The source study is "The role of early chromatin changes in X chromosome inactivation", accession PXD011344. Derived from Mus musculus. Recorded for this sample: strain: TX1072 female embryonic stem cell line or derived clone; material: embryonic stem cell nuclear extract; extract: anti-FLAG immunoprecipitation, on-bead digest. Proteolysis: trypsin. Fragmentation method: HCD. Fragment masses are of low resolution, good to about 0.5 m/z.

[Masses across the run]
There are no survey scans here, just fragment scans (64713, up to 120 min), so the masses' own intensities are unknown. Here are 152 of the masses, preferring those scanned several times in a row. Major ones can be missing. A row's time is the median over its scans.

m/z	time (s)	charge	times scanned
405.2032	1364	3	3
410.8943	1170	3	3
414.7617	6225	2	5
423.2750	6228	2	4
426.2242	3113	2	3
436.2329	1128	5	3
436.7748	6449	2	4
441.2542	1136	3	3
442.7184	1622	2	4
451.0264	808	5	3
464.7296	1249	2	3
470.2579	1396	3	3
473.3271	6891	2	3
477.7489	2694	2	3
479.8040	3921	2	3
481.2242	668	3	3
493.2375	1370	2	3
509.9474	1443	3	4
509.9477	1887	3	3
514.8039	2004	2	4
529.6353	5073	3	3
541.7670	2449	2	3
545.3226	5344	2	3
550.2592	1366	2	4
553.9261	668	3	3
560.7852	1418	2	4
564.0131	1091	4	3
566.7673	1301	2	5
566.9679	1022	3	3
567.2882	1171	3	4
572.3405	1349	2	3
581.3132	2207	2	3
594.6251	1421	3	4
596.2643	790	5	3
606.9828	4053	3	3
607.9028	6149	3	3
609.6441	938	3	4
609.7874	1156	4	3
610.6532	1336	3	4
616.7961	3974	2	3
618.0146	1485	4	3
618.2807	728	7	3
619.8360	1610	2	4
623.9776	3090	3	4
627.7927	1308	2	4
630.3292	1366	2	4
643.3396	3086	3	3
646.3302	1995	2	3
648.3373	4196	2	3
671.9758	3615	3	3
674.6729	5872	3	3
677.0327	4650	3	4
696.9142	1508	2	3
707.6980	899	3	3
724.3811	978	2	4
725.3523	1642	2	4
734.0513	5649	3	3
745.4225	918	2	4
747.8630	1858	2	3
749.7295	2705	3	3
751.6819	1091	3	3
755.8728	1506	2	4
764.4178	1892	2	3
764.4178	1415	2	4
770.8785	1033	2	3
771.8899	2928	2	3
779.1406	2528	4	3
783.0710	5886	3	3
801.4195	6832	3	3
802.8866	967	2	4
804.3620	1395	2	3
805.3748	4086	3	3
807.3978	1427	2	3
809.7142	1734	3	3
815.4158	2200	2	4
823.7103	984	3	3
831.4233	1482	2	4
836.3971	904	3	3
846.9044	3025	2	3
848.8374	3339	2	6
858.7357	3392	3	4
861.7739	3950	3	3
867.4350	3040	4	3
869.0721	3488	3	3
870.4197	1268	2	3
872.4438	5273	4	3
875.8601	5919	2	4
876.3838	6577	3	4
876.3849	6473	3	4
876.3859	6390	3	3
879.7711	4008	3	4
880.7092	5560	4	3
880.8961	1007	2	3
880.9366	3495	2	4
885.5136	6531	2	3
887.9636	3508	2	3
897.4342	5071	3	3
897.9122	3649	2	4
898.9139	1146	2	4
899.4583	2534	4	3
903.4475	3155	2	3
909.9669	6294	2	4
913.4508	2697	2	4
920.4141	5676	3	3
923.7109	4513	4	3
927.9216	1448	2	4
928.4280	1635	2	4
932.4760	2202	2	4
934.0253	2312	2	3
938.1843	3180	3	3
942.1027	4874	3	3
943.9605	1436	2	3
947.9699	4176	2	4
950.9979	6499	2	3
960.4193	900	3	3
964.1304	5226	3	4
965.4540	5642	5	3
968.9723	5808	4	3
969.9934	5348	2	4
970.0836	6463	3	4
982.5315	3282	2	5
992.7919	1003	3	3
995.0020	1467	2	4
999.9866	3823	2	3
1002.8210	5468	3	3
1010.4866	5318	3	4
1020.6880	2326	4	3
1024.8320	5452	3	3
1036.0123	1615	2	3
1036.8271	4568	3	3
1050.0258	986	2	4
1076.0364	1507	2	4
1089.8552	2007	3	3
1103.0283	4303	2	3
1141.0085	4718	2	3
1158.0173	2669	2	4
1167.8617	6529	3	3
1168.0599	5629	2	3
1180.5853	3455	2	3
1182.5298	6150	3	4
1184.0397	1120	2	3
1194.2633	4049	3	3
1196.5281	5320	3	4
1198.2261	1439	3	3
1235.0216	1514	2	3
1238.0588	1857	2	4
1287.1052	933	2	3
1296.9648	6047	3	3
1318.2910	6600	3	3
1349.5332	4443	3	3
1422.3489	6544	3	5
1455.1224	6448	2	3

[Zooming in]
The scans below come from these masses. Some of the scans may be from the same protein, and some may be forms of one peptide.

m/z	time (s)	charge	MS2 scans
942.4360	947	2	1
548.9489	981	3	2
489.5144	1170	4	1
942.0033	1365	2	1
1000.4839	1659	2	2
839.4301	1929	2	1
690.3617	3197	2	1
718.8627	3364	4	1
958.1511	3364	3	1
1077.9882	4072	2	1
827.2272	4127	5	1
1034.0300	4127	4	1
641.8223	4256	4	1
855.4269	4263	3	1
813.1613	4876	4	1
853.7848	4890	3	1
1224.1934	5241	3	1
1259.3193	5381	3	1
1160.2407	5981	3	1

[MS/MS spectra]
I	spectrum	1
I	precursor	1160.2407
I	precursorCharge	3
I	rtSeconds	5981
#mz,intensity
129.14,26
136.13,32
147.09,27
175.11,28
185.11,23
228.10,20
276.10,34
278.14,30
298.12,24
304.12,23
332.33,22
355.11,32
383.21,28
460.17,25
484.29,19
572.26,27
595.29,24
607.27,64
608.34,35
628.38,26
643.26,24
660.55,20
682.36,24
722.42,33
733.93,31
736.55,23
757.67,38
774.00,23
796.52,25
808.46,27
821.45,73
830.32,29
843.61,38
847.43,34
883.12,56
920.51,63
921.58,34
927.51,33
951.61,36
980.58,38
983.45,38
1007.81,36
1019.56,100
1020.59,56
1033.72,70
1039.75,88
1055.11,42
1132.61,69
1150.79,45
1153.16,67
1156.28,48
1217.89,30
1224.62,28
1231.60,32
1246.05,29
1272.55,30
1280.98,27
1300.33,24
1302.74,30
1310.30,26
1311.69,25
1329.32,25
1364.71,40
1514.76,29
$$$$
What it could be:
1) FGAQGSGFGQMDRPSGIAVTPDGLIVVVDFGNNR (0.90)
Source protein: E3 ubiquitin-protein ligase TRIM71 (Trim71, Q1PSW8)
Identified fragments: 175.11 (y1+), 460.17 (y4+), 607.27 (y5+), 304.12 (y5++), 722.42 (y6+), 821.45 (y7+), 920.51 (y8+), 1019.56 (y9+), 1132.61 (y10+), 1302.74 (y12+), 1514.76 (y14+), 808.46 (y15++), 276.10 (b3+), 847.43 (b17++), 883.12 (b18++), 983.45 (b20++), 1311.69 (a13+), 921.58 (y8+ isotope), 1020.59 (y9+ isotope)

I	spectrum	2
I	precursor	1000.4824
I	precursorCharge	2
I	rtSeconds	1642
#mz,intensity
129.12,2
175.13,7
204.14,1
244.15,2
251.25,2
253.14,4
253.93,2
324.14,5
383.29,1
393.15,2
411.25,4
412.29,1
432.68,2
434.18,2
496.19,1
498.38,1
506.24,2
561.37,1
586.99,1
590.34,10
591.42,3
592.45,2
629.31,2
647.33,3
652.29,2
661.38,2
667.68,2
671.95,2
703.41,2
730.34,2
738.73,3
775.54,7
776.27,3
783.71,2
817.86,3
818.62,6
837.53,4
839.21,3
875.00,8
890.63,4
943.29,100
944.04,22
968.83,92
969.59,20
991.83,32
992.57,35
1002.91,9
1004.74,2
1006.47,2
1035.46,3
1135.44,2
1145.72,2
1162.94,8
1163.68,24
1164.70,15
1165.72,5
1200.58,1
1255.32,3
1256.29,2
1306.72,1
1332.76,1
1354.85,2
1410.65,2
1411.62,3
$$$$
What it could be:
1) DHASIQMNVAEVDRTTGR (0.99)
Source protein: Small ribosomal subunit protein eS21 (Rps21, Q9CQR2)
Identified fragments: 175.13 (y1+), 434.18 (y4+), 590.34 (y5+), 943.29 (y17++), 253.14 (b2+), 324.14 (b3+), 411.25 (b4+), 652.29 (b6+), 1410.65 (b13+), 393.15 (b4-H2O+), 506.24 (b5-H2O+), 991.83 (precursor-H2O++), 412.29 (b4+ isotope), 591.42 (y5+ isotope)

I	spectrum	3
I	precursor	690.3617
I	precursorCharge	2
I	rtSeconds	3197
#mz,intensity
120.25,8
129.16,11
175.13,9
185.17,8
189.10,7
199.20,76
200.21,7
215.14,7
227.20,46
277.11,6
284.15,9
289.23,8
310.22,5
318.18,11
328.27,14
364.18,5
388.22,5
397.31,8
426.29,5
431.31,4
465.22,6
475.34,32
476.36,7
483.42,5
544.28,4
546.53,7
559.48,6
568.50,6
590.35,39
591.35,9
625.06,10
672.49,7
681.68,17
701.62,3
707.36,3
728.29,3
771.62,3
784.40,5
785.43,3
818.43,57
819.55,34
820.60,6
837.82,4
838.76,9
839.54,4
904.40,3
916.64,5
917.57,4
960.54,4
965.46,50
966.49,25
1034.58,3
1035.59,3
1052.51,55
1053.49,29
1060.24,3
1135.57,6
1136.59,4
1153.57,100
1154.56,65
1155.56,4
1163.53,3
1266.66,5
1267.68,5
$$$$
What it could be:
1) LLTSFEVDSVNR (0.99)
Source protein: Ubiquitin carboxyl-terminal hydrolase 54 (Usp54, Q8BL06)
Identified fragments: 175.13 (y1+), 289.23 (y2+), 388.22 (y3+), 475.34 (y4+), 590.35 (y5+), 818.43 (y7+), 965.46 (y8+), 483.42 (y8++), 1052.51 (y9+), 1153.57 (y10+), 1266.66 (y11+), 227.20 (b2+), 328.27 (b3+), 1034.58 (y9-H2O+), 1135.57 (y10-H2O+), 625.06 (y11-H2O++), 310.22 (b3-H2O+), 397.31 (b4-H2O+), 544.28 (b5-H2O+), 199.20 (a2+), 681.68 (precursor-H2O++), 120.25 (F immonium), 476.36 (y4+ isotope), 591.35 (y5+ isotope), 819.55 (y7+ isotope), 966.49 (y8+ isotope), 1053.49 (y9+ isotope), 1154.56 (y10+ isotope), 1267.68 (y11+ isotope)

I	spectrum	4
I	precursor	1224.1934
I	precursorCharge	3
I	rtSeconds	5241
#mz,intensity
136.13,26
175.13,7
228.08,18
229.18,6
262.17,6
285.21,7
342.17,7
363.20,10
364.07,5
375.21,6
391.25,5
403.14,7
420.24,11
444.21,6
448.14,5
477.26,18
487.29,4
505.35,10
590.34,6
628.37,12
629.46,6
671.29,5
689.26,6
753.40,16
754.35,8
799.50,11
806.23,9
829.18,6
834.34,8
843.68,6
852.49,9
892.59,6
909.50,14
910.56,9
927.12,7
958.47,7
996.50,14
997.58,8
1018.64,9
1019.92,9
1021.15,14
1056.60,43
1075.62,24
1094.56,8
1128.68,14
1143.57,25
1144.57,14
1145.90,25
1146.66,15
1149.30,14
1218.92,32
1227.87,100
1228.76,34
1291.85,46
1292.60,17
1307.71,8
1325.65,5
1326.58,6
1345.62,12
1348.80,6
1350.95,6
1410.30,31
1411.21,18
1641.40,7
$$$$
What it could be: no confident match

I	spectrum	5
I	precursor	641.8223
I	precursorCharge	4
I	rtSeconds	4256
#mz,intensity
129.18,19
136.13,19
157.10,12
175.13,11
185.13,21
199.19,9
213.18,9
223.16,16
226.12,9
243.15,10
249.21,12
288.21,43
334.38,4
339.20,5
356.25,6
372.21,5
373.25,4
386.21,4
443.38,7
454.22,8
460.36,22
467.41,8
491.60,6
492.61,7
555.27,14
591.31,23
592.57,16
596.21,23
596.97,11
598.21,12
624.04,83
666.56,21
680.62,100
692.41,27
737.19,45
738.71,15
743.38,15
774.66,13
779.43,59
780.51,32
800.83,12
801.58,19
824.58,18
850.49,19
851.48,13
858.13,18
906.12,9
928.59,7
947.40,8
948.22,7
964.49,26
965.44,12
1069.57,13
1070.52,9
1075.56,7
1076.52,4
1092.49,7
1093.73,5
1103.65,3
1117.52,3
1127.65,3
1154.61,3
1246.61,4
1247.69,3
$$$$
What it could be:
1) REKPSPSMFGELLQNASTMGDLR (0.99)
Source protein: Ubiquitin carboxyl-terminal hydrolase 54 (Usp54, Q8BL06)
Identified fragments: 175.13 (y1+), 288.21 (y2+), 460.36 (y4+), 591.31 (y5+), 692.41 (y6+), 779.43 (y7+), 850.49 (y8+), 964.49 (y9+), 1092.49 (y10+), 1117.52 (b10+), 1246.61 (b11+), 624.04 (b11++), 680.62 (b12++), 454.22 (b12+++), 737.19 (b13++), 800.83 (b14++), 858.13 (b15++), 596.21 (b16+++), 157.10 (y1-H2O+), 947.40 (y9-NH3+), 1075.56 (y10-NH3+), 129.18 (a1+), 780.51 (y7+ isotope), 965.44 (y9+ isotope), 1076.52 (y10-NH3+ isotope), 1247.69 (b11+ isotope)

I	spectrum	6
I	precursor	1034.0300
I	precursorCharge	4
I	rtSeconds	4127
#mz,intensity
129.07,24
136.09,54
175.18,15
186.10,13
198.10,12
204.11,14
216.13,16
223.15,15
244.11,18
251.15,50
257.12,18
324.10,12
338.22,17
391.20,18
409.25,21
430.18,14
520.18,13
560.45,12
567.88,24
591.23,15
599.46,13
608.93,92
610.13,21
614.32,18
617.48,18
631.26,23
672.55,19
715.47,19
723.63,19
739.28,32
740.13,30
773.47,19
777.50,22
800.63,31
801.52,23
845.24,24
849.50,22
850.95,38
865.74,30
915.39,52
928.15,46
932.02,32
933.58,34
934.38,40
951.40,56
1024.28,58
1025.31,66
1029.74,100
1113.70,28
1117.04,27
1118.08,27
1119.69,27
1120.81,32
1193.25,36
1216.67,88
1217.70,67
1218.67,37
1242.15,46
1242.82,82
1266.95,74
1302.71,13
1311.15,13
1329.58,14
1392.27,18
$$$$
What it could be:
1) LHSAPGLDLSKPLTAEMEHVLYEPSTVPVSQDSSNVRK isolated at M+1 (0.80)
Source protein: Ubiquitin carboxyl-terminal hydrolase 54 (Usp54, Q8BL06), if the peptide is right
Identified fragments: 933.58 (y8+), 865.74 (y16++), 1242.15 (y34+++), 251.15 (b2+), 338.22 (b3+), 409.25 (b4+), 1120.81 (b21++), 1266.95 (b23++), 129.07 (y1-H2O+), 391.20 (b4-H2O+), 773.47 (b8-H2O+), 1193.25 (b22-H2O++), 223.15 (a2+), 560.45 (b11++ or y10++), 608.93 (b12++ or y11++), 1119.69 (y10+ or b11+), 1216.67 (y11+ or b12+), 1329.58 (b13+ or b37+++), 136.09 (Y immonium)

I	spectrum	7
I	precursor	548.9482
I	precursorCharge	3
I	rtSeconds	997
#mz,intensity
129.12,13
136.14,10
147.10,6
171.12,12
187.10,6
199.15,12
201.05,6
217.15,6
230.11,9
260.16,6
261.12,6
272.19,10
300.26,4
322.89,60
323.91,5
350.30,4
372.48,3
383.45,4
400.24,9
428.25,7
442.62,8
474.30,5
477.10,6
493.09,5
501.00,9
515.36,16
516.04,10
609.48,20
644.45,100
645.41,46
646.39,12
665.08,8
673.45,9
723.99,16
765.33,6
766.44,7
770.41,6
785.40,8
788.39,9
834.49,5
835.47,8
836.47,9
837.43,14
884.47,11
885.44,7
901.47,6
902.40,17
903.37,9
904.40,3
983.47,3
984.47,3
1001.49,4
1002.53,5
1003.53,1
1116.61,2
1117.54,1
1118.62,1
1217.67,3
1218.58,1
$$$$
What it could be:
1) EVAQDCTKAVELNPK (0.85)
Source protein: Mitochondrial import receptor subunit TOM70 (Tomm70, Q9CZW5)
Identified fragments: 147.10 (y1+), 350.30 (y6++), 770.41 (y7+), 1217.67 (y11+), 609.48 (y11++), 673.45 (y12++), 428.25 (b4+), 644.45 (b12++), 129.12 (y1-H2O+), 201.05 (a2+), 400.24 (a4+), 272.19 (a3+ or b5++), 1218.58 (y11+ isotope)

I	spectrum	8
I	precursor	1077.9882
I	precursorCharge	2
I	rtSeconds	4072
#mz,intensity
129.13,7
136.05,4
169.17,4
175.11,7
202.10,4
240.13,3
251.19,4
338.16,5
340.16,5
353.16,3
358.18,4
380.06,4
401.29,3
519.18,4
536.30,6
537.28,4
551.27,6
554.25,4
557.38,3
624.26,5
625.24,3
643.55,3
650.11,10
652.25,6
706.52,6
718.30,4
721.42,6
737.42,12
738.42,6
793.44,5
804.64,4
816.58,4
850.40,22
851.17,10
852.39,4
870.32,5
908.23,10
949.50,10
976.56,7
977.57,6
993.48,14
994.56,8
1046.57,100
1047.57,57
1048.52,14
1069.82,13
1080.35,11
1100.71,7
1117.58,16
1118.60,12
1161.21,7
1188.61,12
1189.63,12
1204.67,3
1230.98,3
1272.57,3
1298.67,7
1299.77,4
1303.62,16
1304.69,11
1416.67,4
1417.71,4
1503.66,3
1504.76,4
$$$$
What it could be:
1) NSSS[Phospho]PVSLDAAPPDSVNVYR (0.85)
2) NSS[Phospho]SPVSLDAAPPDSVNVYR (0.15)
Source protein: Ubiquitin carboxyl-terminal hydrolase 54 (Usp54, Q8BL06)
Identified fragments (top candidate): 175.11 (y1+), 338.16 (y2+), 551.27 (y4+), 737.42 (y6+), 949.50 (y8+), 1046.57 (y9+), 1117.58 (y10+), 1188.61 (y11+), 1416.67 (y13+), 850.40 (y16++), 202.10 (b2+), 652.25 (b6+), 358.18 (b4-H3PO4+), 536.30 (b5-NH3+), 554.25 (b6-H3PO4+), 721.42 (b7-H2O+), 624.26 (a6+), 1303.62 (y12+ or b13+), 1069.82 (precursor-NH3++), 136.05 (Y immonium), 738.42 (y6+ isotope), 1047.57 (y9+ isotope), 1118.60 (y10+ isotope), 1417.71 (y13+ isotope)

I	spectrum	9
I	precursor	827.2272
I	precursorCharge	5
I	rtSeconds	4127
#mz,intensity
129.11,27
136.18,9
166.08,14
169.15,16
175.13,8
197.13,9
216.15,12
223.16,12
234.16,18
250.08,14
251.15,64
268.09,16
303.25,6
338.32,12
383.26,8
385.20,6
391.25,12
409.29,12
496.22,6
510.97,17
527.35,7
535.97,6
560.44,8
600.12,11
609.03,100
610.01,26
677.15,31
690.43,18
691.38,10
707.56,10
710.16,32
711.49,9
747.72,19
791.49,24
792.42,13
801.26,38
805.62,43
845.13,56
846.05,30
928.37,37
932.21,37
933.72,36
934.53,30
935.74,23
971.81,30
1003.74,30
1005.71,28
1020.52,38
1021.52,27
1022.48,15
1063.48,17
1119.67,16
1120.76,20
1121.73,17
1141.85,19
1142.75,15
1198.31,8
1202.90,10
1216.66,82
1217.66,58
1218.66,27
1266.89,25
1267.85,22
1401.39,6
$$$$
What it could be:
1) LHSAPGLDLSKPLTAEMEHVLYEPSTVPVSQDSSNVRK (0.90)
Source protein: Ubiquitin carboxyl-terminal hydrolase 54 (Usp54, Q8BL06)
Identified fragments: 303.25 (y2+), 690.43 (y6+), 805.62 (y7+), 1020.52 (y9+), 510.97 (y9++), 1003.74 (y18++), 251.15 (b2+), 338.32 (b3+), 409.29 (b4+), 791.49 (b8+), 496.22 (b10++), 677.15 (b19+++), 710.16 (b20+++), 1120.76 (b21++), 747.72 (b21+++), 1266.89 (b23++), 845.13 (b23+++), 129.11 (y1-H2O+), 385.20 (y3-NH3+), 391.25 (b4-H2O+), 223.16 (a2+), 609.03 (b12++ or y11++), 1119.67 (b11+ or y10+), 1216.66 (y11+ or b12+), 136.18 (Y immonium), 691.38 (y6+ isotope), 792.42 (b8+ isotope), 1021.52 (y9+ isotope)

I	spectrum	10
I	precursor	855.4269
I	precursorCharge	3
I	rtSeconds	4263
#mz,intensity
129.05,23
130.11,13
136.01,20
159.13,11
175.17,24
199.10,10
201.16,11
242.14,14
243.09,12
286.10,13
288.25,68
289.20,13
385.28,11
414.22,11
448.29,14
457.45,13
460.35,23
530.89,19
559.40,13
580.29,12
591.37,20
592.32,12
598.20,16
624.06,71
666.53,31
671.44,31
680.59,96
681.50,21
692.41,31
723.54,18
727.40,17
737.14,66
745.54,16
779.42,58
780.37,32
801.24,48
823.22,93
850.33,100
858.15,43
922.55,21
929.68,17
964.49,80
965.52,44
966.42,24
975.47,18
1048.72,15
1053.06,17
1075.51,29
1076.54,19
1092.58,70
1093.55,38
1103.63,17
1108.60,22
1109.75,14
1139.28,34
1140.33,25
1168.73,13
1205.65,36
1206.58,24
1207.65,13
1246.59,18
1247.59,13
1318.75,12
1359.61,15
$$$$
Same neutral mass as scan 5, at another charge and at about the same time. Recurring here: scan 5's y2+, y4+, y5+, y6+, y7+, y8+, y9+ and y10+.
What it could be:
1) REKPSPSMFGELLQNASTMGDLR (0.99)
Source protein: Ubiquitin carboxyl-terminal hydrolase 54 (Usp54, Q8BL06)
Identified fragments: 175.17 (y1+), 288.25 (y2+), 460.35 (y4+), 591.37 (y5+), 692.41 (y6+), 779.42 (y7+), 850.33 (y8+), 964.49 (y9+), 1092.58 (y10+), 1205.65 (y11+), 1318.75 (y12+), 286.10 (b2+), 414.22 (b3+), 457.45 (b8++), 530.89 (b9++), 559.40 (b10++), 1246.59 (b11+), 624.06 (b11++), 1359.61 (b12+), 680.59 (b12++), 737.14 (b13++), 801.24 (b14++), 858.15 (b15++), 1053.06 (b19++), 1139.28 (b21++), 385.28 (y3-H2O+), 1075.51 (y10-NH3+), 580.29 (b5-H2O+), 671.44 (b12-H2O++), 780.37 (y7+ isotope), 965.52 (y9+ isotope), 1076.54 (y10-NH3+ isotope), 1093.55 (y10+ isotope), 1206.58 (y11+ isotope), 1247.59 (b11+ isotope)

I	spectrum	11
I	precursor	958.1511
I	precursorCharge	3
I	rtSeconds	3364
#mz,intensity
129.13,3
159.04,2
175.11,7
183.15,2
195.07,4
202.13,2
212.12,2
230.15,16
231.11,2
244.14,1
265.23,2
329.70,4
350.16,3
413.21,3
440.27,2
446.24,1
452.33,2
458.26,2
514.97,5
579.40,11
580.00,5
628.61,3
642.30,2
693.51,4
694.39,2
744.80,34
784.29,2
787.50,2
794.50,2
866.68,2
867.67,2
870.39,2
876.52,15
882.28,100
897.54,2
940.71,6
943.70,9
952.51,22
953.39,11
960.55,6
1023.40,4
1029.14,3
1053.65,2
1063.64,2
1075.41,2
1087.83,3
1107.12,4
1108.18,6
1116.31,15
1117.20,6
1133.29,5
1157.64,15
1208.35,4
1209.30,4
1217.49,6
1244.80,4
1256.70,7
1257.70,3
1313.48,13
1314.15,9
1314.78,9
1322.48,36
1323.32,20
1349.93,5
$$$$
What it could be:
1) TQPLSDGEVTSRSELDELQEEVVRR (0.99)
Source protein: Ubiquitin carboxyl-terminal hydrolase 54 (Usp54, Q8BL06)
Identified fragments: 175.11 (y1+), 265.23 (y4++), 329.70 (y5++), 787.50 (y6+), 1157.64 (y9+), 579.40 (y9++), 693.51 (y11++), 1087.83 (y18++), 1116.31 (y19++), 1322.48 (y23++), 230.15 (b2+), 440.27 (b4+), 642.30 (b6+), 1108.18 (b20++), 1349.93 (b24++), 413.21 (y3-NH3+), 1107.12 (y19-H2O++), 744.80 (b14++ or y19+++), 1313.48 (y23-H2O++ or y23-NH3++), 952.51 (precursor-H2O+++)

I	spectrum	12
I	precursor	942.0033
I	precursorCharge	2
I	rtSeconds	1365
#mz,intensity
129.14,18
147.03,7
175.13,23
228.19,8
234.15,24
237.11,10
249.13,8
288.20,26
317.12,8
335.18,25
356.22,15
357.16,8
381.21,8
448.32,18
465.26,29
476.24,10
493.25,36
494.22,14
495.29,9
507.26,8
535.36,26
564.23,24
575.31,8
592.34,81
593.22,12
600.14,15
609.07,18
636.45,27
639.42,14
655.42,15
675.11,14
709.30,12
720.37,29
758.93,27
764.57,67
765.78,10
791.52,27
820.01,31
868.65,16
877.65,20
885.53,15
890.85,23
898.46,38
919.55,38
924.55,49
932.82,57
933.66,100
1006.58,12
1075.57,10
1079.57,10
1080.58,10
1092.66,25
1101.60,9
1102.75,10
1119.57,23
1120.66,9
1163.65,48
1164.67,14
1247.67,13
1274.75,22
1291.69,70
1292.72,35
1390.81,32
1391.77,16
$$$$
What it could be:
1) LNQHVQAQSLQTSLTSK (0.99)
Source protein: Ubiquitin carboxyl-terminal hydrolase 54 (Usp54, Q8BL06)
Identified fragments: 147.03 (y1+), 234.15 (y2+), 335.18 (y3+), 448.32 (y4+), 535.36 (y5+), 636.45 (y6+), 877.65 (y8+), 1092.66 (y10+), 1163.65 (y11+), 1291.69 (y12+), 1390.81 (y13+), 885.53 (y16++), 228.19 (b2+), 356.22 (b3+), 493.25 (b4+), 592.34 (b5+), 720.37 (b6+), 791.52 (b7+), 919.55 (b8+), 1006.58 (b9+), 1119.57 (b10+), 1247.67 (b11+), 675.11 (b12++), 129.14 (y1-H2O+), 317.12 (y3-H2O+), 1075.57 (y10-NH3+), 476.24 (b4-NH3+), 575.31 (b5-NH3+), 1101.60 (b10-H2O+), 465.26 (a4+), 764.57 (y7+ or y14++), 932.82 (precursor-H2O++), 494.22 (b4+ isotope), 593.22 (b5+ isotope), 1120.66 (b10+ isotope), 1164.67 (y11+ isotope), 1292.72 (y12+ isotope), 1391.77 (y13+ isotope)

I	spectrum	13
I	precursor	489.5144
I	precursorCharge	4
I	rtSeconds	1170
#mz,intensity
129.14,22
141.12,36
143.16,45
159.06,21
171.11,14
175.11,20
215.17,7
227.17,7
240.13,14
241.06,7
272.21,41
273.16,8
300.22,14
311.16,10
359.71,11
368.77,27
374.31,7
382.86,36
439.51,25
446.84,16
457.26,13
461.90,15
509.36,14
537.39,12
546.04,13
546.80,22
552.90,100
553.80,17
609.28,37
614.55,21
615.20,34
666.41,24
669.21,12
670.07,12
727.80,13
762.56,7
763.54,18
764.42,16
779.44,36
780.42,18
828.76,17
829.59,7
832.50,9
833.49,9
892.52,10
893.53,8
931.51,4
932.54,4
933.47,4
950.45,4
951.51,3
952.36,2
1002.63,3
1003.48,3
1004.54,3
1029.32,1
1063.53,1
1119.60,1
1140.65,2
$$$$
What it could be:
1) LWGTARPGSHLLEQHPR (0.99)
Source protein: Ubiquitin carboxyl-terminal hydrolase 54 (Usp54, Q8BL06)
Identified fragments: 175.11 (y1+), 272.21 (y2+), 537.39 (y4+), 666.41 (y5+), 779.44 (y6+), 892.52 (y7+), 446.84 (y7++), 828.76 (y15++), 552.90 (y15+++), 300.22 (b2+), 1063.53 (b10+), 762.56 (y6-NH3+), 833.49 (b15-H2O++), 159.06 (W immonium), 780.42 (y6+ isotope)

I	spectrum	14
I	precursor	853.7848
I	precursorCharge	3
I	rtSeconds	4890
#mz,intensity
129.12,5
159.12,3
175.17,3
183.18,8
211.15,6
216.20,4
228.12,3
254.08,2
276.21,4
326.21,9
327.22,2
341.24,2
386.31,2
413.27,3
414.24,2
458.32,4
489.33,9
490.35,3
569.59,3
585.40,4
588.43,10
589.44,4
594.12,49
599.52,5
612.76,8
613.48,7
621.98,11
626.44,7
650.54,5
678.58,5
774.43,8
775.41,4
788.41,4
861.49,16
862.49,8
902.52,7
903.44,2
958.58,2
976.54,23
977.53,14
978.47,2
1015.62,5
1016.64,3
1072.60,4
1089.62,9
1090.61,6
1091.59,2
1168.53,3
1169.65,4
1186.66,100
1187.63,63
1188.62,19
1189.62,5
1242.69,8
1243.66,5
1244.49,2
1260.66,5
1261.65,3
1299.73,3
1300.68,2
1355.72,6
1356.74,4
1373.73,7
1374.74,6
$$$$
What it could be:
1) SKELGSSVNLGTSLPLDSWVNVTR (0.99)
Source protein: Ubiquitin carboxyl-terminal hydrolase 54 (Usp54, Q8BL06)
Identified fragments: 175.17 (y1+), 276.21 (y2+), 489.33 (y4+), 588.43 (y5+), 774.43 (y6+), 861.49 (y7+), 976.54 (y8+), 1089.62 (y9+), 1186.66 (y10+), 594.12 (y10++), 1299.73 (y11+), 650.54 (y11++), 216.20 (b2+), 458.32 (b4+), 788.41 (b8+), 902.52 (b9+), 1015.62 (b10+), 1260.66 (b13+), 1373.73 (b14+), 958.58 (y8-H2O+), 1169.65 (y10-NH3+), 1242.69 (b13-H2O+), 621.98 (b13-H2O++), 1355.72 (b14-H2O+), 159.12 (W immonium), 490.35 (y4+ isotope), 589.44 (y5+ isotope), 775.41 (y6+ isotope), 862.49 (y7+ isotope), 903.44 (b9+ isotope), 977.53 (y8+ isotope), 1016.64 (b10+ isotope), 1090.61 (y9+ isotope), 1187.63 (y10+ isotope), 1261.65 (b13+ isotope), 1300.68 (y11+ isotope), 1374.74 (b14+ isotope)

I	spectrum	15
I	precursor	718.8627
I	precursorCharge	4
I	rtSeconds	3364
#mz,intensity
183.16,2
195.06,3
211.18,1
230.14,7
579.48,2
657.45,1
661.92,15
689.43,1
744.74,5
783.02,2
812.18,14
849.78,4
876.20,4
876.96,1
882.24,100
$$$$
What it could be:
1) TQPLSDGEVTSRSELDELQEEVVRR (0.90)
Source protein: Ubiquitin carboxyl-terminal hydrolase 54 (Usp54, Q8BL06)
Identified fragments: 812.18 (y21+++), 882.24 (y23+++), 230.14 (b2+)

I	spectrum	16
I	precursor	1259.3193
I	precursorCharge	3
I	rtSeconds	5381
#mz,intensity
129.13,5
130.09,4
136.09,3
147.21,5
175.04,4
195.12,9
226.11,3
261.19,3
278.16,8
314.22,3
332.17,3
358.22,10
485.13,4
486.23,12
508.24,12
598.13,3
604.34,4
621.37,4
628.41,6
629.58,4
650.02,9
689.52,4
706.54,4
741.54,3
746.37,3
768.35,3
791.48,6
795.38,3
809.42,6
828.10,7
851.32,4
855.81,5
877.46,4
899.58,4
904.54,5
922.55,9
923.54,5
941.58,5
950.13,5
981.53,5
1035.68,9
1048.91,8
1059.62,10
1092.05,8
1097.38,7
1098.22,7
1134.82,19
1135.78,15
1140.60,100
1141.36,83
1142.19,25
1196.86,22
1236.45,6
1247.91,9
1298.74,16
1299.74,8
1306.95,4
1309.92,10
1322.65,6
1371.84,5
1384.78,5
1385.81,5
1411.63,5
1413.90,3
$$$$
What it could be:
1) GHYQPLLLLYADPQGTPVSAQDLPPHAQFLPYTK (0.90)
Source protein: Ubiquitin carboxyl-terminal hydrolase 54 (Usp54, Q8BL06)
Identified fragments: 147.21 (y1+), 508.24 (y4+), 621.37 (y5+), 768.35 (y6+), 1298.74 (y11+), 650.02 (y11++), 706.54 (y12++), 828.10 (y14++), 1196.86 (y22++), 1140.60 (y31+++), 195.12 (b2+), 358.22 (b3+), 486.23 (b4+), 809.42 (b7+), 922.55 (b8+), 1035.68 (b9+), 1384.78 (b12+), 741.54 (b13++), 129.13 (y1-H2O+), 604.34 (y5-NH3+), 791.48 (b7-H2O+), 904.54 (b8-H2O+), 1059.62 (y29-H2O+++ or y29-NH3+++), 136.09 (Y immonium), 923.54 (b8+ isotope), 1299.74 (y11+ isotope)

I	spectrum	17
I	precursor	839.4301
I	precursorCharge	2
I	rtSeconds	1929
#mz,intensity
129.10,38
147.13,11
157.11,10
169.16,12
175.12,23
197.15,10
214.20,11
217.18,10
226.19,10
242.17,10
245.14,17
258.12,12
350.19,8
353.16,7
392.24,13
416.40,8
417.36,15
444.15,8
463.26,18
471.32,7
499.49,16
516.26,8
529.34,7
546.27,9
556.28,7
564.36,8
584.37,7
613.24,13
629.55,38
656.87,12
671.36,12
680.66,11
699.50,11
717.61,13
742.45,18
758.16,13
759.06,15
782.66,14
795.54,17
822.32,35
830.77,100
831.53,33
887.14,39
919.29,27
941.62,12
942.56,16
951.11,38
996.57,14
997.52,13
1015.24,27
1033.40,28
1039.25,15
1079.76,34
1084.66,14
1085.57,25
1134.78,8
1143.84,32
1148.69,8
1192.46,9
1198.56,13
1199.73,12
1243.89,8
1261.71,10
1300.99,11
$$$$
What it could be:
1) IMFALSNAAGREQNR (0.99)
Source protein: Ubiquitin carboxyl-terminal hydrolase 54 (Usp54, Q8BL06)
Identified fragments: 175.12 (y1+), 417.36 (y3+), 546.27 (y4+), 717.61 (y13++), 245.14 (b2+), 392.24 (b3+), 463.26 (b4+), 919.29 (b9+), 1261.71 (b12+), 157.11 (y1-H2O+), 529.34 (y4-NH3+), 742.45 (y6-NH3+), 1085.57 (y10-NH3+), 1198.56 (y11-NH3+), 217.18 (a2+), 830.77 (precursor-H2O++), 1199.73 (y11-NH3+ isotope)

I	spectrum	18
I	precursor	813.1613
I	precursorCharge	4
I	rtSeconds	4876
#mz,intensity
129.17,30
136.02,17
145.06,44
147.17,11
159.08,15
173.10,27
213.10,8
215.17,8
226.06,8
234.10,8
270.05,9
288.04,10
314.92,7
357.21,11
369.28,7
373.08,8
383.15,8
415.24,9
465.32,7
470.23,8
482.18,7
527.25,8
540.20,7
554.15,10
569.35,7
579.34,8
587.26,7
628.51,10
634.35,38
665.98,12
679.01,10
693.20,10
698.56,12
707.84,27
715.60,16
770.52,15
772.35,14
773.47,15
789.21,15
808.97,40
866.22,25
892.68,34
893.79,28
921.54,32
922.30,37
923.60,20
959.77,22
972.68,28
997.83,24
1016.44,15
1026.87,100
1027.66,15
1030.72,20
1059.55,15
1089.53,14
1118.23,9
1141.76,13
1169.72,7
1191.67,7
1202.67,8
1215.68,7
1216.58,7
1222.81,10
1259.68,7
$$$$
What it could be:
1) TASDLSEDLFKVHDFDVKIDLQVPSSESK (0.99)
Source protein: RNA polymerase-associated protein RTF1 homolog (Rtf1, A2AQ19)
Identified fragments: 147.17 (y1+), 234.10 (y2+), 634.35 (y6+), 1089.53 (y10+), 1202.67 (y11+), 665.98 (y12++), 972.68 (y17++), 892.68 (y23+++), 921.54 (y24+++), 997.83 (y26+++), 1026.87 (y27+++), 173.10 (b2+), 569.35 (b15+++), 129.17 (y1-H2O+), 357.21 (b4-H2O+), 470.23 (b5-H2O+), 145.06 (a2+), 808.97 (precursor-H2O++++)

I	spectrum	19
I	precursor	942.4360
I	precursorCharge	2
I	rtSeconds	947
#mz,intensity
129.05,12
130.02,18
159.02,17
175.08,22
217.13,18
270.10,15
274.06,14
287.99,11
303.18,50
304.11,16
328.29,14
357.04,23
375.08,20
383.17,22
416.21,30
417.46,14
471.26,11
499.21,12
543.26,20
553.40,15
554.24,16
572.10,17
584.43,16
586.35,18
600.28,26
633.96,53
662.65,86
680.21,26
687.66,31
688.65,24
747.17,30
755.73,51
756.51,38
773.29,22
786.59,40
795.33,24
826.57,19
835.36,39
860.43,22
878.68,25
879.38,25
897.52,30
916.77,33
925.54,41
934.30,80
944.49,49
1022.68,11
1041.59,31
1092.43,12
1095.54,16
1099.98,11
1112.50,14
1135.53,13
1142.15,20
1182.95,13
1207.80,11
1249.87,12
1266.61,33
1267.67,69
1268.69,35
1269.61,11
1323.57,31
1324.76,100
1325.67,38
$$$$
What it could be:
1) TDASWGPGSETNQHIGAR (0.99)
Source protein: Ubiquitin carboxyl-terminal hydrolase 54 (Usp54, Q8BL06)
Identified fragments: 175.08 (y1+), 303.18 (y3+), 416.21 (y4+), 553.40 (y5+), 795.33 (y7+), 1112.50 (y10+), 1266.61 (y12+), 633.96 (y12++), 1323.57 (y13+), 662.65 (y13++), 755.73 (y14++), 217.13 (b2+), 287.99 (b3+), 375.08 (b4+), 879.38 (y8-NH3+), 1095.54 (y10-NH3+), 270.10 (b3-H2O+), 357.04 (b4-H2O+), 543.26 (b5-H2O+), 600.28 (b6-H2O+), 934.30 (precursor-NH3++), 159.02 (W immonium)

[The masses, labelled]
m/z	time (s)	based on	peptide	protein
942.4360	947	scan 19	TDASWGPGSETNQHIGAR	Usp54
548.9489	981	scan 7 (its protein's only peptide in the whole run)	EVAQDCTKAVELNPK	Tomm70 (rests on one peptide)
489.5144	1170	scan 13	LWGTARPGSHLLEQHPR	Usp54
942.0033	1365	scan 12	LNQHVQAQSLQTSLTSK	Usp54
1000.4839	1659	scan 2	DHASIQMNVAEVDRTTGR	Rps21
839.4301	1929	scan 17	IMFALSNAAGREQNR	Usp54
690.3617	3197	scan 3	LLTSFEVDSVNR	Usp54
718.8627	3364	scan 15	TQPLSDGEVTSRSELDELQEEVVRR	Usp54
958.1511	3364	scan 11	TQPLSDGEVTSRSELDELQEEVVRR	Usp54
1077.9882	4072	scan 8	NSSS[Phospho]PVSLDAAPPDSVNVYR (site uncertain)	Usp54
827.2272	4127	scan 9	LHSAPGLDLSKPLTAEMEHVLYEPSTVPVSQDSSNVRK	Usp54
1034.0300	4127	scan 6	LHSAPGLDLSKPLTAEMEHVLYEPSTVPVSQDSSNVRK isolated at M+1 (uncertain)	Usp54, if the peptide is right
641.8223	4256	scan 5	REKPSPSMFGELLQNASTMGDLR	Usp54
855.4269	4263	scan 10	REKPSPSMFGELLQNASTMGDLR	Usp54
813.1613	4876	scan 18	TASDLSEDLFKVHDFDVKIDLQVPSSESK	Rtf1
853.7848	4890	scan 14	SKELGSSVNLGTSLPLDSWVNVTR	Usp54
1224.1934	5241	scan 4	unlabelled	-
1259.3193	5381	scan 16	GHYQPLLLLYADPQGTPVSAQDLPPHAQFLPYTK	Usp54
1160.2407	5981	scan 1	FGAQGSGFGQMDRPSGIAVTPDGLIVVVDFGNNR	Trim71

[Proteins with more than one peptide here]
- Scans 3, 5, 8, 9, 10, 11, 12, 13, 14, 15, 16, 17 and 19: 11 peptides of Ubiquitin carboxyl-terminal hydrolase 54 (Usp54, Q8BL06). These scans cover residues 201-223, 340-373, 579-595, 610-629, 669-693, 901-912, 1042-1058, 1194-1217, 1310-1347, 1442-1459 and 1565-1579 of its 1588 residues. Scan 6 may belong here too.